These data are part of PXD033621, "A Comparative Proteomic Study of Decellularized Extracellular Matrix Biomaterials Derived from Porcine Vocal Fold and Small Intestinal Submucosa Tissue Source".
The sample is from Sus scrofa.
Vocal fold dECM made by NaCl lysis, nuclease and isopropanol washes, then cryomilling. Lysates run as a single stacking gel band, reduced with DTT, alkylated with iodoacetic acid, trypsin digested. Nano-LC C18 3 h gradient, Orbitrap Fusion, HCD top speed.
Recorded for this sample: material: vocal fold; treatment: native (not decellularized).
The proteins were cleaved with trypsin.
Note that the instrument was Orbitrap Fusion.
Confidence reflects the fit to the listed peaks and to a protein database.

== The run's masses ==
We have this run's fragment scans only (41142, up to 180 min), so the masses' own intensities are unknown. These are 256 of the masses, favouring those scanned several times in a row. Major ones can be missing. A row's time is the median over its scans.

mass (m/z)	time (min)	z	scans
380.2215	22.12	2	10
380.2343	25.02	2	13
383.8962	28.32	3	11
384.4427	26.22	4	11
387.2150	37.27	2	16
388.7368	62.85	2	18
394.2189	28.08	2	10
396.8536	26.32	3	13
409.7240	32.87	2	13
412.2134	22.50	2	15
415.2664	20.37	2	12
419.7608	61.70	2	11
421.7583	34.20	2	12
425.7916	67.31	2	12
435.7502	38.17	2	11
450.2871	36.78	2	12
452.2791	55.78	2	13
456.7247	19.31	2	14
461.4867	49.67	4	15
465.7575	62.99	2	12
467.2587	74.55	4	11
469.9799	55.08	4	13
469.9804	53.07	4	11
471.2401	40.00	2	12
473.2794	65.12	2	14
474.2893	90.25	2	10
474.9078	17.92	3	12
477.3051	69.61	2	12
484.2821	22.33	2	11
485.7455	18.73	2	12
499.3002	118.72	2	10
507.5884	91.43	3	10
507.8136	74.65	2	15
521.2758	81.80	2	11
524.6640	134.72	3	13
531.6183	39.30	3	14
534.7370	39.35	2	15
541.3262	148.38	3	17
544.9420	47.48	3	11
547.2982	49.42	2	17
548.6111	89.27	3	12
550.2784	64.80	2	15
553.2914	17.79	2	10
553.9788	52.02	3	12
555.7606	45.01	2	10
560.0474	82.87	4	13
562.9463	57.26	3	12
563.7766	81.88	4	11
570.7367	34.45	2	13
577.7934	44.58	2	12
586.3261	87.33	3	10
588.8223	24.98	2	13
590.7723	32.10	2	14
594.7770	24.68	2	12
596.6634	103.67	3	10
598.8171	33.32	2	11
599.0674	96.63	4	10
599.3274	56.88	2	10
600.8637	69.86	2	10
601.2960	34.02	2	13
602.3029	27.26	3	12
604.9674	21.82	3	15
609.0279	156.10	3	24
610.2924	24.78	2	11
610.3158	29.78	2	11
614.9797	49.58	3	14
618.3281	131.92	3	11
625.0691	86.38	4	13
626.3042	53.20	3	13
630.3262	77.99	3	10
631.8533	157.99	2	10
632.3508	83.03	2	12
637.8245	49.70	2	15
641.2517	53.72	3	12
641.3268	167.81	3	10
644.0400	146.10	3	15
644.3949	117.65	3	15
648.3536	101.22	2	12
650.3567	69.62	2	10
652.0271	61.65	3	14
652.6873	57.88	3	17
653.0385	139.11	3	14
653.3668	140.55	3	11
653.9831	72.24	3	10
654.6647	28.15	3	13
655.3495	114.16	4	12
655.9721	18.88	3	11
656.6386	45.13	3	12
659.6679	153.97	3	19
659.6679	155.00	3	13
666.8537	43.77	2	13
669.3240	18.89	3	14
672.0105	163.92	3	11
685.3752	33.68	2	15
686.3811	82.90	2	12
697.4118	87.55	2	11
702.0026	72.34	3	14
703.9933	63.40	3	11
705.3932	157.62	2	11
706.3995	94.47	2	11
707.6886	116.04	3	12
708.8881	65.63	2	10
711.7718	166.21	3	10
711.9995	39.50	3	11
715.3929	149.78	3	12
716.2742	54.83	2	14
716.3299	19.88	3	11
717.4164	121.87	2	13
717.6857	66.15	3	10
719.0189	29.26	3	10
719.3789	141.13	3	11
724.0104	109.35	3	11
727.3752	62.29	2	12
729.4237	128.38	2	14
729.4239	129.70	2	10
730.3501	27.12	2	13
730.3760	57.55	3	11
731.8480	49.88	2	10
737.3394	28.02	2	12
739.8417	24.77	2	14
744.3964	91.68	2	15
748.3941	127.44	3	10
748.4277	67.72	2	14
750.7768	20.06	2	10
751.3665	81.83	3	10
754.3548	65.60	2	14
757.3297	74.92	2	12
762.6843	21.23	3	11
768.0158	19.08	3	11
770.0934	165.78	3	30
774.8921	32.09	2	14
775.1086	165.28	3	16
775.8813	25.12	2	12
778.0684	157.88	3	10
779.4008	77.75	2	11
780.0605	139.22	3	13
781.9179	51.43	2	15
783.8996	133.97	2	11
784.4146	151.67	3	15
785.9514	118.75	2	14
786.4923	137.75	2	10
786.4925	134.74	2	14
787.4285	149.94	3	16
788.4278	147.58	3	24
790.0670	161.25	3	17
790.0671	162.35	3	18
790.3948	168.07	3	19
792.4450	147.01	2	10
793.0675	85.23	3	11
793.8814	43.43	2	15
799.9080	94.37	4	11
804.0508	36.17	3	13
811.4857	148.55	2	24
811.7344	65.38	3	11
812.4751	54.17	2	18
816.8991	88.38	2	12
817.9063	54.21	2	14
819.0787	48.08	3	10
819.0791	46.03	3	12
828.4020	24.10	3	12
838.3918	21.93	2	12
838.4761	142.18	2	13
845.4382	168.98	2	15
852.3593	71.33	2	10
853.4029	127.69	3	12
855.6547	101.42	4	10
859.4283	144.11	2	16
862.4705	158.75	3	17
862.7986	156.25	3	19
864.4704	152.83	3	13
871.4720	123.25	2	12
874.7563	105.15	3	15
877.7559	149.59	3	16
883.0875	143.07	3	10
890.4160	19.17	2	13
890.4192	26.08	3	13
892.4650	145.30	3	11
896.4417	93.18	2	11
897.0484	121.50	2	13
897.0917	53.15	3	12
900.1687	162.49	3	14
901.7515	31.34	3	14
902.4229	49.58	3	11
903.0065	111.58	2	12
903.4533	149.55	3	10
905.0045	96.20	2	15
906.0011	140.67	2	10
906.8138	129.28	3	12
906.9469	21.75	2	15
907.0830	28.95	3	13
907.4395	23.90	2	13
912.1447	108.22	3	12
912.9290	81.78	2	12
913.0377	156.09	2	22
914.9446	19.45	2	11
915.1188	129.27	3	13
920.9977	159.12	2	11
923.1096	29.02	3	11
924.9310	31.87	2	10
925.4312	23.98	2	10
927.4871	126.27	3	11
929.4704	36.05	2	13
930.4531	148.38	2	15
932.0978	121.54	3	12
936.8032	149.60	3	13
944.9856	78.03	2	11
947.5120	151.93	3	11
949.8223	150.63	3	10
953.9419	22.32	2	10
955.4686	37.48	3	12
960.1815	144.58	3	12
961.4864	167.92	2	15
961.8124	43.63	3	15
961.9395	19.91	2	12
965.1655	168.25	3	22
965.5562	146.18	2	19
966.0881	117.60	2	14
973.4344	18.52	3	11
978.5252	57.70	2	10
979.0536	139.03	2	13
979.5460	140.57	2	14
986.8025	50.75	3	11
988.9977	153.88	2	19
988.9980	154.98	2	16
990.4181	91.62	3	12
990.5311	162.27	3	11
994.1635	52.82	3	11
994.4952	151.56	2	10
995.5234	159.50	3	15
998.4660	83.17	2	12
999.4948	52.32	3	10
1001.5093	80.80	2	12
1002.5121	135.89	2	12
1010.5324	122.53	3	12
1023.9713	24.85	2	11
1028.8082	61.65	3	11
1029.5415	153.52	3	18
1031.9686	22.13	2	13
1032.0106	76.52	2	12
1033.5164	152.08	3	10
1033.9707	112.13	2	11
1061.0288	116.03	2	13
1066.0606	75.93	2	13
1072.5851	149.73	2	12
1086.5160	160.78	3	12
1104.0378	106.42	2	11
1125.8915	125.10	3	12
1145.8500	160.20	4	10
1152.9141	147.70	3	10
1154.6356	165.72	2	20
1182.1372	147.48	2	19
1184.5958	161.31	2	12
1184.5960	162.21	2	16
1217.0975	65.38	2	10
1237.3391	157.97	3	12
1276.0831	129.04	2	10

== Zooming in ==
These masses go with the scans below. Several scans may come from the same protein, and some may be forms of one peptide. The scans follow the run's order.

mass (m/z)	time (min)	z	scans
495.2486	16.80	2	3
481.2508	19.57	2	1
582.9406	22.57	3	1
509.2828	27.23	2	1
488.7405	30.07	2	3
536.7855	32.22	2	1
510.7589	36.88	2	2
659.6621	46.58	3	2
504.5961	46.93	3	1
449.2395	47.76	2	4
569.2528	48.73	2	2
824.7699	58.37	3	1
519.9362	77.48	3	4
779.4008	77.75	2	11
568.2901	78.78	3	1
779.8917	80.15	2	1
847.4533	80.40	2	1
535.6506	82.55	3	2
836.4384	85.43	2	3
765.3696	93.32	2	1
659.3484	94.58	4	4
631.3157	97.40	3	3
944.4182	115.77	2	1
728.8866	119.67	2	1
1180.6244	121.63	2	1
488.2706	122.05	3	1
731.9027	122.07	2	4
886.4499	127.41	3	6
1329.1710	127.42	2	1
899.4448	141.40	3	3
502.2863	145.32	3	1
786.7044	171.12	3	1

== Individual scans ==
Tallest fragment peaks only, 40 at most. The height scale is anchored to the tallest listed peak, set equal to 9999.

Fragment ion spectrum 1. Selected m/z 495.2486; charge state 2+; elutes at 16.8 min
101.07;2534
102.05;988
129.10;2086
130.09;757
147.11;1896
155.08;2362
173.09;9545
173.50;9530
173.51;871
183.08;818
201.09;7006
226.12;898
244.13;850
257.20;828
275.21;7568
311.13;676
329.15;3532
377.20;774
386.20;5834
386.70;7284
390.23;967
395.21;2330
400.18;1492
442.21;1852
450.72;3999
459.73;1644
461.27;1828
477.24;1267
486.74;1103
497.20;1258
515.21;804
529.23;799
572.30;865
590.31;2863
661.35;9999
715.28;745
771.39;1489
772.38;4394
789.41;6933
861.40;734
Possible peptides:
* AEQAEADKK 0.99
From: Tropomyosin alpha-1 chain (TPM1, P42639)
Interpreted peaks: y6 = 661.35; a2 = 173.09; y2 = 275.21; y7-NH3²⁺ = 386.70; b2 = 201.09; y7 = 789.41; y7-H2O²⁺ = 386.20; y7-NH3 = 772.38; y8-H2O²⁺ = 450.72; b3 = 329.15; y5 = 590.31; imm(Q) = 101.07; y7²⁺ = 395.21; y1-H2O = 129.10; y1 = 147.11; y4 = 461.27; y8²⁺ = 459.73; b4 = 400.18; y7-H2O = 771.39; prec-NH3²⁺ = 486.74; imm(E) = 102.05; y3 = 390.23; y5-H2O = 572.30; int(DK) = 244.13; y2-H2O = 257.20; b2-H2O = 183.08; b5 = 529.23; y1-NH3 = 130.09; b3-H2O = 311.13

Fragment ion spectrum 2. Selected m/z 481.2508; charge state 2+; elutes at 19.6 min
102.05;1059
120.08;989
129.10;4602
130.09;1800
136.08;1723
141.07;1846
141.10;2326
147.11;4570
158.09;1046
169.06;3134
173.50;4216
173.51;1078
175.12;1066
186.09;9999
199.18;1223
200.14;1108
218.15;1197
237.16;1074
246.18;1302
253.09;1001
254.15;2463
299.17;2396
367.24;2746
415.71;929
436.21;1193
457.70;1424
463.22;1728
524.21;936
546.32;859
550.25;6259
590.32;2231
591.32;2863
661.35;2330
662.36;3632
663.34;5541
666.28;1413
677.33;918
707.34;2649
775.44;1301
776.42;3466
Possible peptides:
* ANLINSSDK 0.99
From: Nebulin isoform 3 (A0A481BBQ7)
Interpreted peaks: b2 = 186.09; y5 = 550.25; y6 = 663.34; y1-H2O = 129.10; y1 = 147.11; y7 = 776.42; b2-NH3 = 169.06; b3 = 299.17; y1-NH3 = 130.09; y4 = 436.21; a2 = 158.09

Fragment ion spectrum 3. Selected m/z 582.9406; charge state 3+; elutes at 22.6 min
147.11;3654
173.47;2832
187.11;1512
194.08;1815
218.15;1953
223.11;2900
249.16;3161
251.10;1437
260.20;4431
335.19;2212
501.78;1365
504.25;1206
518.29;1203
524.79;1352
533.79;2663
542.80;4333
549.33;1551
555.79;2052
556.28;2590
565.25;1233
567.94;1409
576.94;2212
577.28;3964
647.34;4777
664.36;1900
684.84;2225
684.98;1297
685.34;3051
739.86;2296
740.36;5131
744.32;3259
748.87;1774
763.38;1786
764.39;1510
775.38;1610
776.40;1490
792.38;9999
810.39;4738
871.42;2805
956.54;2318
Possible peptides:
* YSQKEDK(cm)YEEEIK 0.40
* YSQK(cm)EDKYEEEIK 0.30
* none of these 0.30
Same sequence; the site is what is uncertain.
From: Tropomyosin alpha-1 chain (TPM1, P42639), if the peptide is right
Interpreted peaks, assuming the first: y12²⁺ = 792.38; y11-NH3²⁺ = 740.36; y6 = 810.39; y2 = 260.20; prec-NH3³⁺ = 577.28; y1 = 147.11; b11²⁺ = 744.32; y10²⁺ M+1 = 685.34; a2 = 223.11; y11-H2O²⁺ = 739.86; y10²⁺ = 684.84; prec-H2O³⁺ = 576.94; y11²⁺ = 748.87; b2 = 251.10; y4 = 518.29

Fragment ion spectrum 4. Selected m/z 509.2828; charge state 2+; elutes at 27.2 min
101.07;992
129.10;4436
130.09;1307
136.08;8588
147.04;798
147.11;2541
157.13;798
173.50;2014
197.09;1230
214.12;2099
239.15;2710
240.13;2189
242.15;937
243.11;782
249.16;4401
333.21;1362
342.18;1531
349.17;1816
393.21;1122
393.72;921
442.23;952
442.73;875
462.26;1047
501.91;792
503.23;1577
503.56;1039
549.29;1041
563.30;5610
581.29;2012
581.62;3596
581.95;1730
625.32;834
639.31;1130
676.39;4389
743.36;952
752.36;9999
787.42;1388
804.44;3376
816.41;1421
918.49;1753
Possible peptides:
* VNQITLSDK 0.99
From: Nebulin isoform 3 (A0A481BBQ7)
Interpreted peaks: y5 = 563.30; y1-H2O = 129.10; y6 = 676.39; y7 = 804.44; y1 = 147.11; b2 = 214.12; y3 = 349.17; y8 = 918.49; b3 = 342.18; y7-NH3 = 787.42; y1-NH3 = 130.09; b2-NH3 = 197.09; y4 = 462.26; imm(Q) = 101.07; y7-H2O²⁺ = 393.72

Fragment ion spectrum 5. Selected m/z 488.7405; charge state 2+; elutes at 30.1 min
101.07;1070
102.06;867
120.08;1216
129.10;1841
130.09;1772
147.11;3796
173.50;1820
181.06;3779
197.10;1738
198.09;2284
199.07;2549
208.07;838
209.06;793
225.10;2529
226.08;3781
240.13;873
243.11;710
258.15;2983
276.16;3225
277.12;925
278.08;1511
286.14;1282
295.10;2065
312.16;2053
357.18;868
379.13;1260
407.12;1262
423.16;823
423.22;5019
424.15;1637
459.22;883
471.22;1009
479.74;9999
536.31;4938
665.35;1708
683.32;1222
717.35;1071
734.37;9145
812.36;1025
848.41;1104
Possible peptides: no confident match

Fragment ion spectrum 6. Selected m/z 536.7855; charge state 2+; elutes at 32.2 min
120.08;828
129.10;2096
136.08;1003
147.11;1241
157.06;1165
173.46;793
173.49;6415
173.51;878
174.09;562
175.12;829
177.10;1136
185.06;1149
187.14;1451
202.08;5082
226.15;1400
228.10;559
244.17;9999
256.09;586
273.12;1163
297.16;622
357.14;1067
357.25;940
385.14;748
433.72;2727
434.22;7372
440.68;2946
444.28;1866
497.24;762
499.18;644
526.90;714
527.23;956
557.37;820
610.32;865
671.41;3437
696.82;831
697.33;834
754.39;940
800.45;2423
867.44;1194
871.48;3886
Possible peptides:
* SNAENISIPK 0.99
From: Nebulin isoform 3 (A0A481BBQ7)
Interpreted peaks: y2 = 244.17; b2 = 202.08; y8 = 871.48; y6 = 671.41; y7 = 800.45; y1-H2O = 129.10; y4 = 444.28; y2-H2O = 226.15; y1 = 147.11; b3 = 273.12; b2-NH3 = 185.06; y3 = 357.25; y5 = 557.37; b4-NH3 = 385.14; b5-NH3 = 499.18; b3-NH3 = 256.09; a2 = 174.09

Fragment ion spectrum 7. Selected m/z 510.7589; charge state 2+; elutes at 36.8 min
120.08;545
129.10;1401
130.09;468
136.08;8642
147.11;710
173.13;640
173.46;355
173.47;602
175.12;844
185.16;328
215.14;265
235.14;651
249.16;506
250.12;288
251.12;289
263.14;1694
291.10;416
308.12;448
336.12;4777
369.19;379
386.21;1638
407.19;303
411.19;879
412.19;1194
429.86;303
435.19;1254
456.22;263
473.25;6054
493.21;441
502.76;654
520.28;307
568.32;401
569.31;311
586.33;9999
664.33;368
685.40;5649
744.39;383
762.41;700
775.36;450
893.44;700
Possible peptides:
* DGYVLSPNR 0.99
From: Fetuin B (FETUB, F1SFI6)
Interpreted peaks: y5 = 586.33; imm(Y) = 136.08; y4 = 473.25; y6 = 685.40; b3 = 336.12; int(YV) = 263.14; y3 = 386.21; b4 = 435.19; y1 = 175.12; int(YV-CO) = 235.14; a3 = 308.12; y5-H2O = 568.32; y3-NH3 = 369.19; y5-NH3 = 569.31; a4 = 407.19; y4-NH3 = 456.22

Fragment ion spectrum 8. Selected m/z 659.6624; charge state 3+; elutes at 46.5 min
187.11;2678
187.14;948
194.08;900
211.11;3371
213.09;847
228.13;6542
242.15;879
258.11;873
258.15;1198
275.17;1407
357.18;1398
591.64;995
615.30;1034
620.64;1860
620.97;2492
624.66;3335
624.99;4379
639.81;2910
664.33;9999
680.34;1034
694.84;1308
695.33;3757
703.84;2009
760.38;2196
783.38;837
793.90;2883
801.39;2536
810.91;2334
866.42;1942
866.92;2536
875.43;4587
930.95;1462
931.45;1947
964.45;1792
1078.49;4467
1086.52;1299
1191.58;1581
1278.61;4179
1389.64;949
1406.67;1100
Possible peptides:
* VQETLQSINYHPYEQK 0.99
From: Olfactomedin 4 (A0A8D1XEM5)
Interpreted peaks: y5 = 664.33; b2 = 228.13; y14²⁺ = 875.43; y8 = 1078.49; y10 = 1278.61; y11-NH3²⁺ = 695.33; b2-NH3 = 211.11; y10²⁺ = 639.81; y6 = 801.39; y14-NH3²⁺ = 866.92; y13²⁺ = 810.91; y12²⁺ = 760.38; y11²⁺ = 703.84; y15-NH3²⁺ M+1 = 931.45; y14-H2O²⁺ = 866.42; y7 = 964.45; y9 = 1191.58; y15-NH3²⁺ = 930.95; y2 = 275.17; b3 = 357.18; y11-H2O²⁺ = 694.84; y2-NH3 = 258.15; y11 = 1406.67; y11-NH3 = 1389.64; int(LQ) = 242.15; int(QE) = 258.11; y6-H2O = 783.38

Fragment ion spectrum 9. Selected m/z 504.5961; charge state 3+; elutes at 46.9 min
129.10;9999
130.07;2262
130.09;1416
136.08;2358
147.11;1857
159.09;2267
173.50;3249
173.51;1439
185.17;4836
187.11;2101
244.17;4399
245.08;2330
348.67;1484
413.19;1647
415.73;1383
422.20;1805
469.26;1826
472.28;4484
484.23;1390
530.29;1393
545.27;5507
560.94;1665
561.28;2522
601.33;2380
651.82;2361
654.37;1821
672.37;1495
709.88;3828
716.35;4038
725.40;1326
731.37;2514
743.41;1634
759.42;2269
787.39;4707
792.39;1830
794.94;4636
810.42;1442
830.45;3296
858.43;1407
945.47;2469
Possible peptides:
* KLPEWAADEPVEK 0.99
From: Aldehyde dehydrogenase (ALDH3A1, A0A4X1SZM1)
Interpreted peaks: y1-H2O = 129.10; y7 = 787.39; y4 = 472.28; y6 = 716.35; y5 = 601.33; imm(W) = 159.09; y1 = 147.11; b5 = 654.37; int(PEW) = 413.19; y1-NH3 = 130.09; y8 = 858.43; b6 = 725.40

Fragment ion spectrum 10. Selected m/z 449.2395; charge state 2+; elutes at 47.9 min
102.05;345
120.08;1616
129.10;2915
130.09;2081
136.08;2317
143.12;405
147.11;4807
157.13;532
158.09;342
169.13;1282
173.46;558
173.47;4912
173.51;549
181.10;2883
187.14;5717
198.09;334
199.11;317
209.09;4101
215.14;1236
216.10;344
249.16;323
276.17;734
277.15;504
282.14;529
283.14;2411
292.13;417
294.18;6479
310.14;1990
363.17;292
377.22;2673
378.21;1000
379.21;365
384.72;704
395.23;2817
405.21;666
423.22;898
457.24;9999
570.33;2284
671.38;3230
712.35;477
Possible peptides: not identified

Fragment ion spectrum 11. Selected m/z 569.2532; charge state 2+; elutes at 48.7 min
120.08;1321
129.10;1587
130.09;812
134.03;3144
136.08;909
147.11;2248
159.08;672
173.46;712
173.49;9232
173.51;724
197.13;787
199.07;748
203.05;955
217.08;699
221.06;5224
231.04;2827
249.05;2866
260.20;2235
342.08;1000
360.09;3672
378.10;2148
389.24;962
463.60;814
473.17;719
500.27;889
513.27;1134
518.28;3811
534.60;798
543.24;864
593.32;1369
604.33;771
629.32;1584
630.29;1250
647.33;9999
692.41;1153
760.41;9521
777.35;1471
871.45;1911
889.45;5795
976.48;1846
Possible peptides:
* C(cm)SELEEELK 0.99
From: a variant or close relative of Tropomyosin alpha-1 chain (TPM1, P42639)
Interpreted peaks: y5 = 647.33; y6 = 760.41; y7 = 889.45; a2 = 221.06; y4 = 518.28; b3-H2O = 360.09; a1 = 134.03; b2 = 249.05; b2-H2O = 231.04; y1 = 147.11; y2 = 260.20; b3 = 378.10; y7-H2O = 871.45; y8 = 976.48; y1-H2O = 129.10; y5-H2O = 629.32; y3 = 389.24; y4-H2O = 500.27; y1-NH3 = 130.09; int(SE-H2O) = 199.07; b4-H2O = 473.17; int(SE) = 217.08

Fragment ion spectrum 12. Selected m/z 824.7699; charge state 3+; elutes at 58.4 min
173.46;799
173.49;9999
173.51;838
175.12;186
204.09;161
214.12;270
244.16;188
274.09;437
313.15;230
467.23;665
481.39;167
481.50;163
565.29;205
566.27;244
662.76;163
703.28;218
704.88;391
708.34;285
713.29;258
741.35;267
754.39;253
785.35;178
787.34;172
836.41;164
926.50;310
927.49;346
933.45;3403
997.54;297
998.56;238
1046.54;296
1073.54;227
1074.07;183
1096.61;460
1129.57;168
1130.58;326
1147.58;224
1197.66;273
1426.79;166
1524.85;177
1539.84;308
Possible peptides:
* VNLATNRVEVTQTLPQAAYNNR 0.99
From: Olfactomedin 4 (A0A8D1XEM5)
Interpreted peaks: y8 = 933.45; y8²⁺ = 467.23; b10 = 1096.61; b13-H2O²⁺ = 704.88; b14 = 1539.84; b9 = 997.54; y9 = 1046.54; y6 = 708.34; b11 = 1197.66; b2 = 214.12; y4 = 566.27; y19²⁺ = 1073.54; y10 = 1147.58; y10-H2O²⁺ = 565.29; y1 = 175.12; y10-H2O = 1129.57; b13 = 1426.79; y7 = 836.41

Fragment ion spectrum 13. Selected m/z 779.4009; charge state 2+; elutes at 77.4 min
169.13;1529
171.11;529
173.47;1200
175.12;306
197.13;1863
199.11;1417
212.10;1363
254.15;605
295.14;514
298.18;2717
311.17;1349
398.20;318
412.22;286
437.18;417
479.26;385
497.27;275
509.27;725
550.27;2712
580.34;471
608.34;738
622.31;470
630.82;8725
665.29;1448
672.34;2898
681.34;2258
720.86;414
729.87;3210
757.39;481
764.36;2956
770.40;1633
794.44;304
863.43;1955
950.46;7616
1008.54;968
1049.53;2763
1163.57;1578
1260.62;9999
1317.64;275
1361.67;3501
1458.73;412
Possible peptides:
* VPTPNVSVVDLTC(cm)R 0.99
From: Glyceraldehyde-3-phosphate dehydrogenase (GAPDH, P00355)
Interpreted peaks: y11 = 1260.62; y11²⁺ = 630.82; y8 = 950.46; y12 = 1361.67; y13²⁺ = 729.87; y6 = 764.36; y12-H2O²⁺ = 672.34; y9 = 1049.53; b3 = 298.18; y4 = 550.27; y12²⁺ = 681.34; y7 = 863.43; b2 = 197.13; prec-H2O²⁺ = 770.40; y10 = 1163.57; a2 = 169.13; y5 = 665.29; int(PT) = 199.11; int(PN) = 212.10; int(PNV) = 311.17; b10 = 1008.54; b6 = 608.34; b5 = 509.27; int(PT-CO) = 171.11; y11-NH3²⁺ = 622.31; y3 = 437.18; y13-H2O²⁺ = 720.86; y13 = 1458.73; int(PNVS) = 398.20; y1 = 175.12; b8 = 794.44; int(TPNV) = 412.22; int(PNVSV) = 497.27

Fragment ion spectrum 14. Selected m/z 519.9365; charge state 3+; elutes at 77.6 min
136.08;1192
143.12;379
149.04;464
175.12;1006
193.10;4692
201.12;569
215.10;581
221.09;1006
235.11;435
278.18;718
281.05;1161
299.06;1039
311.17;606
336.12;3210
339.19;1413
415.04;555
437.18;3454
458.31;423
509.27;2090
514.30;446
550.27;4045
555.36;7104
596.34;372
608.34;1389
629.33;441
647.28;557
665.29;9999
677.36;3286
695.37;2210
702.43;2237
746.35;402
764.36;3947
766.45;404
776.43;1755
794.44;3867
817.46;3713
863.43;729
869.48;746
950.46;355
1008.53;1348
The same neutral mass as scan 13, in a different charge state and at about the same time. The peaks in common include that scan's b10, y1, y3, y4, y5, y6, y7 and y8.
Possible peptides:
* VPTPNVSVVDLTC(cm)R 0.98
From: Glyceraldehyde-3-phosphate dehydrogenase (GAPDH, P00355)
Interpreted peaks: y5 = 665.29; y4 = 550.27; y6 = 764.36; b8 = 794.44; y3 = 437.18; b7-H2O = 677.36; b7 = 695.37; b5 = 509.27; b8-H2O = 776.43; b6 = 608.34; b10 = 1008.53; y1 = 175.12; y7 = 863.43; int(PNV) = 311.17; int(VD) = 215.10; y5-H2O = 647.28; a8 = 766.45; y6-H2O = 746.35; y8 = 950.46
Likely also present: GYDFPAVLR/2 at m/z 519.27, with b2 = 221.09; b3 = 336.12; y4 = 458.31; y5 = 555.36; y6 = 702.43; y7 = 817.46

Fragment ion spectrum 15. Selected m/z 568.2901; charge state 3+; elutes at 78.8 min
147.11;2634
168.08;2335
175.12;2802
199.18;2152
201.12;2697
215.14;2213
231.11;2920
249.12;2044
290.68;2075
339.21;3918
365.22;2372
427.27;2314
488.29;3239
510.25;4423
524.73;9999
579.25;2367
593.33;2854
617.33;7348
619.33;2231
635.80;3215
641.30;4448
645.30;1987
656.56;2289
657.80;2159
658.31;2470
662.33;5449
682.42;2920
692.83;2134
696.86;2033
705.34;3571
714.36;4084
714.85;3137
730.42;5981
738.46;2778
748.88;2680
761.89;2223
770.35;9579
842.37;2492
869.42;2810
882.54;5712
Possible peptides:
* EFNGQHFILEEAIR 0.90
From: Succinyl-CoA:3-ketoacid coenzyme A transferase 1, mitochondrial (OXCT1, Q29551)
Interpreted peaks: y5 = 617.33; y6 = 730.42; y4 = 488.29; y1 = 175.12; b7-H2O = 842.37; y10-H2O²⁺ = 619.33; a2 = 249.12

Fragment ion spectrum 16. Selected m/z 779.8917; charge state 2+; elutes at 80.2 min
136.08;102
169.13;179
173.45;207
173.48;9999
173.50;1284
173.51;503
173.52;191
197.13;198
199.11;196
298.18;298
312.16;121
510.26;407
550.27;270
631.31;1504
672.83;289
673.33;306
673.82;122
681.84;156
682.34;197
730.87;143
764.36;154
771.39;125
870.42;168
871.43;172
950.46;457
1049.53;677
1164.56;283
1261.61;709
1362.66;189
Possible peptides:
* VPTPDVSVVDLTC(cm)R 0.99
From: Glyceraldehyde-3-phosphate dehydrogenase (GAPDH, P00355) (or a close relative)
Interpreted peaks: y11²⁺ = 631.31; y11 = 1261.61; y9 = 1049.53; y8 = 950.46; b5 = 510.26; y12-H2O²⁺ M+1 = 673.33; b3 = 298.18; y12-H2O²⁺ = 672.83; y10 = 1164.56; y4 = 550.27; b2 = 197.13; y12²⁺ M+1 = 682.34; y12 = 1362.66; a2 = 169.13; y12²⁺ = 681.84; y6 = 764.36; int(PDV) = 312.16

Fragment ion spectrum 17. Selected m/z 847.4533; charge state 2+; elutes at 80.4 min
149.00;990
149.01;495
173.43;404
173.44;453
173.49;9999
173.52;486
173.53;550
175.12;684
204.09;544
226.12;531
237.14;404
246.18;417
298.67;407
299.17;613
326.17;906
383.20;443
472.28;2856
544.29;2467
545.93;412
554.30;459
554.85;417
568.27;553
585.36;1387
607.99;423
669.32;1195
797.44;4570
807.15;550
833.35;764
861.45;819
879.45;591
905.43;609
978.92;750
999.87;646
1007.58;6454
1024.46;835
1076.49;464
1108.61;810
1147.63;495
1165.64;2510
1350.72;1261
Possible peptides:
* ETIGQGTPIPDLPEVK 0.99
From: Nebulin isoform 3 (A0A481BBQ7)
Interpreted peaks: y9 = 1007.58; y7 = 797.44; y4 = 472.28; y11 = 1165.64; y5 = 585.36; y13 = 1350.72; b7-H2O = 669.32; b3-H2O = 326.17; y10 = 1108.61; int(IGQ) = 299.17; b9-H2O = 879.45; b6-H2O = 568.27; y11-H2O = 1147.63; b4-H2O = 383.20; y2 = 246.18

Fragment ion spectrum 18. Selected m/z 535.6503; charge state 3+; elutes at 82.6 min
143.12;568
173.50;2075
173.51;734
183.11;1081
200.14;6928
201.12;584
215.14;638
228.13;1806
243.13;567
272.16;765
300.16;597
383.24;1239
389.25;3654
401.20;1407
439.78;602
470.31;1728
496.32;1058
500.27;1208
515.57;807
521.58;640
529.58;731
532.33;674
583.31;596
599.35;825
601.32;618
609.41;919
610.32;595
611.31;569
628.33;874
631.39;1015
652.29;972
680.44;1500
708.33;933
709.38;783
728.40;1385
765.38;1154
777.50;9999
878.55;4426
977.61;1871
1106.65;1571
Possible peptides:
* NLTGLEVTPALLHVK 0.99
From: Nebulin isoform 3 (A0A481BBQ7)
Interpreted peaks: y7 = 777.50; a2 = 200.14; y8 = 878.55; y7²⁺ = 389.25; y9 = 977.61; b2 = 228.13; y10 = 1106.65; y6 = 680.44; int(TGLE) = 401.20; y3 = 383.24; int(VT-H2O) = 183.11; y4 = 496.32; int(PALLHV) = 631.39; y5 = 609.41; b6 = 628.33; b7-H2O = 709.38; int(LTG) = 272.16; int(PALLH) = 532.33; int(LT) = 215.14; y8²⁺ = 439.78; int(GLE) = 300.16; b6-H2O = 610.32; int(VT) = 201.12; b6-NH3 = 611.31; int(LE) = 243.13

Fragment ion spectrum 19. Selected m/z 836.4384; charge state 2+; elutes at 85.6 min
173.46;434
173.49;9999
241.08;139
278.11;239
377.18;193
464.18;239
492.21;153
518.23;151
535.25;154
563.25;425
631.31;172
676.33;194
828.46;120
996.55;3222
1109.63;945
Possible peptides:
* ADYNVLPASENPLLR 0.90
From: Nebulin isoform 3 (A0A481BBQ7)
Interpreted peaks: y9 = 996.55; y10 = 1109.63; b5 = 563.25; b4 = 464.18; b6 = 676.33; int(YNV) = 377.18; a5 = 535.25; int(DYNV) = 492.21; y7 = 828.46

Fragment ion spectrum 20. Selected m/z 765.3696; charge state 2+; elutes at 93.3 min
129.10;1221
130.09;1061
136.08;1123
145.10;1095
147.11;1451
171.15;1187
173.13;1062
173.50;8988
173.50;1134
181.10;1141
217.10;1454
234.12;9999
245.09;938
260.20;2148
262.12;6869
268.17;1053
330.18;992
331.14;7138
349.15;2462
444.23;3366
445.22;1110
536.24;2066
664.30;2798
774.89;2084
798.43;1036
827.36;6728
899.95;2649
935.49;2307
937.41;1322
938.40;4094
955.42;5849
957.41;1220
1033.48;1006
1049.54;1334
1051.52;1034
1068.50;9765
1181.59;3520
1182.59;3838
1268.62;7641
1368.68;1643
Possible peptides:
* NFSLLQYQC(cm)DLK 0.99
From: Nebulin isoform 3 (A0A481BBQ7)
Interpreted peaks: a2 = 234.12; y8 = 1068.50; y10 = 1268.62; b3-H2O = 331.14; b2 = 262.12; y6 = 827.36; y7 = 955.42; y7-NH3 = 938.40; y9 M+1 = 1182.59; y9 = 1181.59; b4-H2O = 444.23; y5 = 664.30; b3 = 349.15; y2 = 260.20; y4 = 536.24; y1 = 147.11; y7-H2O = 937.41; y1-H2O = 129.10; imm(Y) = 136.08; y1-NH3 = 130.09; b2-NH3 = 245.09

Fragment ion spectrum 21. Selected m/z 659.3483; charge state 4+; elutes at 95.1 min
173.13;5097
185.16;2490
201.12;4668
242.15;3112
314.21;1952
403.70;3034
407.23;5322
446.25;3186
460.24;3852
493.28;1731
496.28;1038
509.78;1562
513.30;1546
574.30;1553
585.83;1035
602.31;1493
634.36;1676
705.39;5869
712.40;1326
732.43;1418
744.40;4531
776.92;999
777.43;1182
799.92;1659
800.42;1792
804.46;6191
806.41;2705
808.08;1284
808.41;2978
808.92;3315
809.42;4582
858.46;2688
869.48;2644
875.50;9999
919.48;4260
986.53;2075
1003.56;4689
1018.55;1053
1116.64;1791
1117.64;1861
Possible peptides:
* VIHDHFGIVEGLM(ox)TTVHAITATQK 0.90
From: Glyceraldehyde-3-phosphate dehydrogenase (GAPDH, P00355)
Interpreted peaks: y15²⁺ M+1 = 809.42; y14²⁺ = 744.40; b8 = 919.48; b8²⁺ = 460.24; y15²⁺ = 808.92; b7²⁺ = 403.70; y22³⁺ M+1 = 808.41; y16²⁺ = 858.46; y8 = 869.48; a2 = 185.16; y15-H2O²⁺ M+1 = 800.42; y15-H2O²⁺ = 799.92; b9²⁺ = 509.78; b10²⁺ = 574.30; b5 = 602.31; y7 = 732.43; y14-CH4SO²⁺ = 712.40; y22³⁺ = 808.08; y15-CH4SO²⁺ M+1 = 777.43; b9 = 1018.55; y11²⁺ = 585.83; y15-CH4SO²⁺ = 776.92
Likely also present: SLLQAVANLPYK/2 at m/z 658.88, with b2 = 201.12; b3 = 314.21; y3 = 407.23; b5 = 513.30; y5 = 634.36; y6 = 705.39; y7 = 804.46; y8 = 875.50; y9 = 1003.56; y10 = 1116.64

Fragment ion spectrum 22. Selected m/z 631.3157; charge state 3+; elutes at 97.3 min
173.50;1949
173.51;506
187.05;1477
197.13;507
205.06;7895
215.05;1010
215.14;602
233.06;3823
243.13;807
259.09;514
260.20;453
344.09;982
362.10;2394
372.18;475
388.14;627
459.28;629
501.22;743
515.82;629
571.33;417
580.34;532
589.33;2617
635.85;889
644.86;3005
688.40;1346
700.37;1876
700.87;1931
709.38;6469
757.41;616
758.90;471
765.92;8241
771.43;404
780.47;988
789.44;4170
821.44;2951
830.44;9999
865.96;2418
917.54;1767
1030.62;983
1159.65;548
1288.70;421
Possible peptides:
* C(cm)AELEEELKTVTNNLK 0.99
From: Tropomyosin alpha-1 chain (TPM1, P42639)
Interpreted peaks: y14²⁺ = 830.44; y13²⁺ = 765.92; a2 = 205.06; y12²⁺ = 709.38; y7 = 789.44; b2 = 233.06; y11²⁺ = 644.86; y14-H2O²⁺ = 821.44; y5 = 589.33; y15²⁺ = 865.96; b3 = 362.10; y12-NH3²⁺ = 700.87; y12-H2O²⁺ = 700.37; y8 = 917.54; y6 = 688.40; b2-H2O = 215.05; y9 = 1030.62; b3-H2O = 344.09; y11-H2O²⁺ = 635.85; int(EL) = 243.13; int(ELEE) = 501.22; y8²⁺ = 459.28; y9²⁺ = 515.82; int(EEE) = 388.14; y13-NH3²⁺ = 757.41; int(EL-CO) = 215.14; y10²⁺ = 580.34; int(EE) = 259.09; int(ELE) = 372.18; y2 = 260.20; y11 = 1288.70; y7-H2O = 771.43

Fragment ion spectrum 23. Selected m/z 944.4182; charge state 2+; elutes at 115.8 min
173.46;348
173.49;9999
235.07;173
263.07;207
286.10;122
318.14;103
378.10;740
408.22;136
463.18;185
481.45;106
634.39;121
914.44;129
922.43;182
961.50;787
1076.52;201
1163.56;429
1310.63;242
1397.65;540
Possible peptides:
* TC(cm)DISFSDPDDLLNFK 0.99
From: NEDD8-conjugating enzyme UBC12 (UBE2M, A0A287BNE4)
Interpreted peaks: y8 = 961.50; b3 = 378.10; y12 = 1397.65; y10 = 1163.56; y11 = 1310.63; b2 = 263.07; y9 = 1076.52; a2 = 235.07; y3 = 408.22; y5 = 634.39

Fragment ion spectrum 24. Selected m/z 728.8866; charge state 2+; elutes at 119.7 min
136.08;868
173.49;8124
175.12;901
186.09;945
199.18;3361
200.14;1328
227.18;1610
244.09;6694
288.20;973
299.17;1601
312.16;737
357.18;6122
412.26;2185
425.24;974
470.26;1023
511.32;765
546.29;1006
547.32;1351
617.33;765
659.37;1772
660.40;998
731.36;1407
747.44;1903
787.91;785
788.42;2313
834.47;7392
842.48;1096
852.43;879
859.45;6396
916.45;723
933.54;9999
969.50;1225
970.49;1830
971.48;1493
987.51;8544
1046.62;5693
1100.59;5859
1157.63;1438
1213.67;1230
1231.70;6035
Possible peptides:
* DAGLLNQLQELDK 0.75
* DAGLLQNLQELDK 0.15
These differ by one swap of neighbours.
From: Dishevelled binding antagonist of beta catenin 1 (A0A8D0SZ35), if the peptide is right
Interpreted peaks, assuming the first: y8 = 987.51; b3 = 244.09; b4 = 357.18; y9 = 1100.59; y8-NH3 = 970.49; y10 = 1213.67; y8-H2O = 969.50; b5 = 470.26

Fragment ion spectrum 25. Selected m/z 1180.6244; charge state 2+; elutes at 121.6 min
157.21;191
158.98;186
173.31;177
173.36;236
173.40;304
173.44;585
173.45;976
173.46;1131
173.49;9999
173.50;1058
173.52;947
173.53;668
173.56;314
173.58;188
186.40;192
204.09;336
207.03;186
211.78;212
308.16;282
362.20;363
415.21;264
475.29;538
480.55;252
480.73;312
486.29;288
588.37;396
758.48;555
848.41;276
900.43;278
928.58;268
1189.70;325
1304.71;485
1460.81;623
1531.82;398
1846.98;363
Possible peptides:
* ELTAVSNNAGVDNFGLGLLLQSK 0.99
From: Succinyl-CoA:3-ketoacid coenzyme A transferase 1, mitochondrial (OXCT1, Q29551)
Interpreted peaks: y14 = 1460.81; y7 = 758.48; y4 = 475.29; y12 = 1304.71; y5 = 588.37; y18 = 1846.98; y3 = 362.20; y11 = 1189.70; b9 = 900.43; y9 = 928.58; b4 = 415.21

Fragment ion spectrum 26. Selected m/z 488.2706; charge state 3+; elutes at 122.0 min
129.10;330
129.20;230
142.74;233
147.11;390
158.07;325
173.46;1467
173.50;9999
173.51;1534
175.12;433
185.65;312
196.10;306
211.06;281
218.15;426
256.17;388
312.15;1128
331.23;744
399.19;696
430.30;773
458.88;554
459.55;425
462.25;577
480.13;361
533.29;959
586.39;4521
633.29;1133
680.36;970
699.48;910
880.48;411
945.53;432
Possible peptides:
* FSSPVDMLGVVLAK 0.99
From: a variant or close relative of Nebulin isoform 3 (A0A481BBQ7)
Interpreted peaks: y6 = 586.39; b6 = 633.29; int(PVD) = 312.15; y7 = 699.48; y4 = 430.30; y3 = 331.23; int(SPVD) = 399.19; y2 = 218.15; y1 = 147.11; int(GVV) = 256.17; y1-H2O = 129.10

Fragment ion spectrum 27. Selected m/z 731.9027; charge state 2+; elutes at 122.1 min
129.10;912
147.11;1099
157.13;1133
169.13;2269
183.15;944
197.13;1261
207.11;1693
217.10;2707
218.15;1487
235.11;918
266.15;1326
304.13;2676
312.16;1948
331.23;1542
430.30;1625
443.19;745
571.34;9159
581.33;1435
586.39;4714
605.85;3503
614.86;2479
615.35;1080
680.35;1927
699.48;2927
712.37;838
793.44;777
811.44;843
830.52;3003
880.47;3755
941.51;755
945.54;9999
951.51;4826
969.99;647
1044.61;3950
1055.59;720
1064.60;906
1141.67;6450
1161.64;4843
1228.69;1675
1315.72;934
Same neutral mass as scan 26, at another charge and at about the same time. Shared peaks include scan 26's y1, y2, y3, y4, y6 and y7.
Possible peptides:
* FSSPVDMLGVVLAK 0.99
From: a variant or close relative of Nebulin isoform 3 (A0A481BBQ7)
Interpreted peaks: y9 = 945.54; y11²⁺ = 571.34; y11 = 1141.67; y6 = 586.39; y10 = 1044.61; y12-H2O²⁺ = 605.85; y8 = 830.52; y7 = 699.48; b2-H2O = 217.10; b3-H2O = 304.13; y12²⁺ = 614.86; int(PV-CO) = 169.13; int(PVD) = 312.16; a2 = 207.11; y12 = 1228.69; y4 = 430.30; y3 = 331.23; y2 = 218.15; int(PV) = 197.13; y1 = 147.11; y13 = 1315.72; b2 = 235.11; y1-H2O = 129.10; int(PVDM) = 443.19

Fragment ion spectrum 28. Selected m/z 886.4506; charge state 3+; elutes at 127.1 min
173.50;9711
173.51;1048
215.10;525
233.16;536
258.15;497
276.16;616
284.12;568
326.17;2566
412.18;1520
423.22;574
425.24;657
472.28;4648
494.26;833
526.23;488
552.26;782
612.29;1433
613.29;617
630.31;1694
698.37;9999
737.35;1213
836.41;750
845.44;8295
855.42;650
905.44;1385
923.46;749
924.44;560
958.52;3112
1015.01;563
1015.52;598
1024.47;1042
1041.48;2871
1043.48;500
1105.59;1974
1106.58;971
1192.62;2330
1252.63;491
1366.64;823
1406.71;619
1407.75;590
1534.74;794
Possible peptides:
* VDLTSNPQGEPLDVSFLFPEPVEK 0.99
From: Fetuin B (FETUB, F1SFI6)
Interpreted peaks: y6 = 698.37; y7 = 845.44; y4 = 472.28; y8 = 958.52; b10 = 1041.48; int(PLD) = 326.17; y10 = 1192.62; y9 = 1105.59; b6 = 630.31; int(PQGE) = 412.18; b6-H2O = 612.29; b10-NH3 = 1024.47; b13 = 1366.64; b15-H2O = 1534.74; int(PEPVE) = 552.26; int(PLDV) = 425.24; b8 = 855.42; y12 = 1406.71; b6-NH3 = 613.29; y2 = 276.16; y7²⁺ = 423.22; int(GEP) = 284.12; b2 = 215.10; y2-H2O = 258.15

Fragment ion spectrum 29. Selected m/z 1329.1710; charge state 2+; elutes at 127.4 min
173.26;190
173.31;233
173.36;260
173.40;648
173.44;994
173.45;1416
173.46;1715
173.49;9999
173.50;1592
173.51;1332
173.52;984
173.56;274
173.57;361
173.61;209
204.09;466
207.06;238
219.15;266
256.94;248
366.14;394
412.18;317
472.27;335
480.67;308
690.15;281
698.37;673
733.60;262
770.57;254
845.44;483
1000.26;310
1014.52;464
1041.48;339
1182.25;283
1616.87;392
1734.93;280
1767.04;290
The same neutral mass as scan 28, in a different charge state and at about the same time. The peaks in common include scan 28's b10, y4, y6 and y7.
Possible peptides:
* VDLTSNPQGEPLDVSFLFPEPVEK 0.60
* none of these 0.40
From: Fetuin B (FETUB, F1SFI6), if the peptide is right
Interpreted peaks: y6 = 698.37; y7 = 845.44; y18²⁺ = 1014.52; y14 = 1616.87; b10 = 1041.48; y4 = 472.27

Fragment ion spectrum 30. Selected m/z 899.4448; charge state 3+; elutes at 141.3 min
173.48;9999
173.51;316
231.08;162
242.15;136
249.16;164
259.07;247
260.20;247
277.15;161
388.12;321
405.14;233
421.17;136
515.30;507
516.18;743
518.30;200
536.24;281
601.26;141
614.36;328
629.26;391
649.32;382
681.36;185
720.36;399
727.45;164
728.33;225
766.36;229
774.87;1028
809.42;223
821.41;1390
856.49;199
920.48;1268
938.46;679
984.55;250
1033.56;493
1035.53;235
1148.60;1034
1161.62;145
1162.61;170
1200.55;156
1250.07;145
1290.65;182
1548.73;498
Possible peptides:
* YLLQYQEPIPC(cm)EQLVTALC(cm)DIK 0.99
From: Proteasome subunit alpha type (PSMA4, A0A8D0PTE0)
Interpreted peaks: y7 = 821.41; y8 = 920.48; b9 = 1148.60; y13²⁺ = 774.87; int(PC(cm)EQ) = 516.18; b7 = 938.46; y13 = 1548.73; y9 = 1033.56; y6 = 720.36; int(PC(cm)EQL) = 629.26; y5 = 649.32; int(PC(cm)E) = 388.12; y4 = 536.24; y2 = 260.20; b8 = 1035.53; y13-NH3²⁺ = 766.36; int(PC(cm)EQLV) = 728.33; b6 = 809.42; b4 = 518.30; b5 = 681.36; y11 = 1290.65; a2 = 249.16; b2 = 277.15; y10 = 1161.62; int(YQE) = 421.17

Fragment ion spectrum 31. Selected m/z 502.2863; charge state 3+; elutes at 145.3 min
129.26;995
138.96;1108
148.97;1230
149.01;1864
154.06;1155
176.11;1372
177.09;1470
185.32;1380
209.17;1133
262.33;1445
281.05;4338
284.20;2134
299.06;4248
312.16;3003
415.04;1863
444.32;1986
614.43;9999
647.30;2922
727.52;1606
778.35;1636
Possible peptides:
* FTSPVDMLGILLAK 0.90
From: Nebulin isoform 3 (A0A481BBQ7)
Interpreted peaks: y6 = 614.43; int(PVD) = 312.16; b6 = 647.30; int(LGI) = 284.20; y4 = 444.32; b7 = 778.35; y7 = 727.52

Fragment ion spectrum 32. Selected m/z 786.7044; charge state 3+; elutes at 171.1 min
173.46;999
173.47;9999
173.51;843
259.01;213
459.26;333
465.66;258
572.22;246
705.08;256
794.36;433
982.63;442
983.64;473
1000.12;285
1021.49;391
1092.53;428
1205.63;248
Possible peptides:
* C(cm)VFMDADTLVLANIDDLFER 0.60
* none of these 0.40
From: glycogenin glucosyltransferase (A0A480PWJ1), if the peptide is right
Interpreted peaks: y6 = 794.36; y9 = 1092.53; y8 = 1021.49; y10 = 1205.63

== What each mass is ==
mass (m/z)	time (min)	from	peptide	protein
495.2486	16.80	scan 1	AEQAEADKK	TPM1
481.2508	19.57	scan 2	ANLINSSDK	Nebulin isoform 3 (A0A481BBQ7)
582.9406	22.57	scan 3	YSQKEDK(cm)YEEEIK (only a guess)	TPM1, if the peptide is right
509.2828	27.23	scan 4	VNQITLSDK	Nebulin isoform 3 (A0A481BBQ7)
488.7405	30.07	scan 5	unknown	-
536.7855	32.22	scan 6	SNAENISIPK	Nebulin isoform 3 (A0A481BBQ7)
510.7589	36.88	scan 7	DGYVLSPNR	FETUB
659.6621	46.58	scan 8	VQETLQSINYHPYEQK	Olfactomedin 4 (A0A8D1XEM5)
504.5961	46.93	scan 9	KLPEWAADEPVEK	ALDH3A1
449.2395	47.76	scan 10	unknown	-
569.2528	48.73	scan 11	C(cm)SELEEELK	a variant or close relative of TPM1
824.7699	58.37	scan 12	VNLATNRVEVTQTLPQAAYNNR	Olfactomedin 4 (A0A8D1XEM5)
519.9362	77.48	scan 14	VPTPNVSVVDLTC(cm)R	GAPDH
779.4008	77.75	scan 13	VPTPNVSVVDLTC(cm)R	GAPDH
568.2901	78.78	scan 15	EFNGQHFILEEAIR	OXCT1
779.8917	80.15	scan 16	VPTPDVSVVDLTC(cm)R	GAPDH (or a close relative)
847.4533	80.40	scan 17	ETIGQGTPIPDLPEVK	Nebulin isoform 3 (A0A481BBQ7)
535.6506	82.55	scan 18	NLTGLEVTPALLHVK	Nebulin isoform 3 (A0A481BBQ7)
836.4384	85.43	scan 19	ADYNVLPASENPLLR	Nebulin isoform 3 (A0A481BBQ7)
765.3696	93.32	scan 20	NFSLLQYQC(cm)DLK	Nebulin isoform 3 (A0A481BBQ7)
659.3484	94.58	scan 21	VIHDHFGIVEGLM(ox)TTVHAITATQK	GAPDH
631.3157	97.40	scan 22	C(cm)AELEEELKTVTNNLK	TPM1
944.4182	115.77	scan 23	TC(cm)DISFSDPDDLLNFK	UBE2M
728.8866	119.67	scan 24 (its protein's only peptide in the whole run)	DAGLLNQLQELDK (uncertain)	Dishevelled binding antagonist of beta catenin 1 (A0A8D0SZ35), if the peptide is right (rests on one peptide)
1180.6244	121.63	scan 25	ELTAVSNNAGVDNFGLGLLLQSK	OXCT1
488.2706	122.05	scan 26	FSSPVDMLGVVLAK	a variant or close relative of Nebulin isoform 3 (A0A481BBQ7)
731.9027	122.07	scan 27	FSSPVDMLGVVLAK	a variant or close relative of Nebulin isoform 3 (A0A481BBQ7)
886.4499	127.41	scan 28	VDLTSNPQGEPLDVSFLFPEPVEK	FETUB
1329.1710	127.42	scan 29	VDLTSNPQGEPLDVSFLFPEPVEK (uncertain)	FETUB, if the peptide is right
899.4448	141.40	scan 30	YLLQYQEPIPC(cm)EQLVTALC(cm)DIK	PSMA4
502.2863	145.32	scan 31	FTSPVDMLGILLAK	Nebulin isoform 3 (A0A481BBQ7)
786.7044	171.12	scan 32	C(cm)VFMDADTLVLANIDDLFER (uncertain)	glycogenin glucosyltransferase (A0A480PWJ1), if the peptide is right

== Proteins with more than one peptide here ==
- Scans 1, 11 and 22: 3 peptides of Tropomyosin alpha-1 chain (TPM1, P42639) or of its close relatives. Scan 3 may belong here too.
- Scans 2, 4, 6, 17, 18, 19, 20, 26, 27 and 31: 9 peptides of Nebulin isoform 3 (A0A481BBQ7) or of its close relatives.
- Scans 7 and 28: 2 peptides of Fetuin B (FETUB, F1SFI6). These scans cover residues 59-67 and 323-346 of its 377 residues. Scan 29 may belong here too.
- Scans 8 and 12: 2 peptides of Olfactomedin 4 (A0A8D1XEM5). These scans cover residues 331-352 and 454-469 of its 488 residues.
- Scans 13, 14, 16 and 21: 3 peptides of Glyceraldehyde-3-phosphate dehydrogenase (GAPDH, P00355). These scans cover residues 161-184 and 233-246 of its 333 residues. 1 of the peptides could also come from a close relative.
- Scans 15 and 25: 2 peptides of Succinyl-CoA:3-ketoacid coenzyme A transferase 1, mitochondrial (OXCT1, Q29551). These scans cover residues 84-106 and 191-204 of its 520 residues.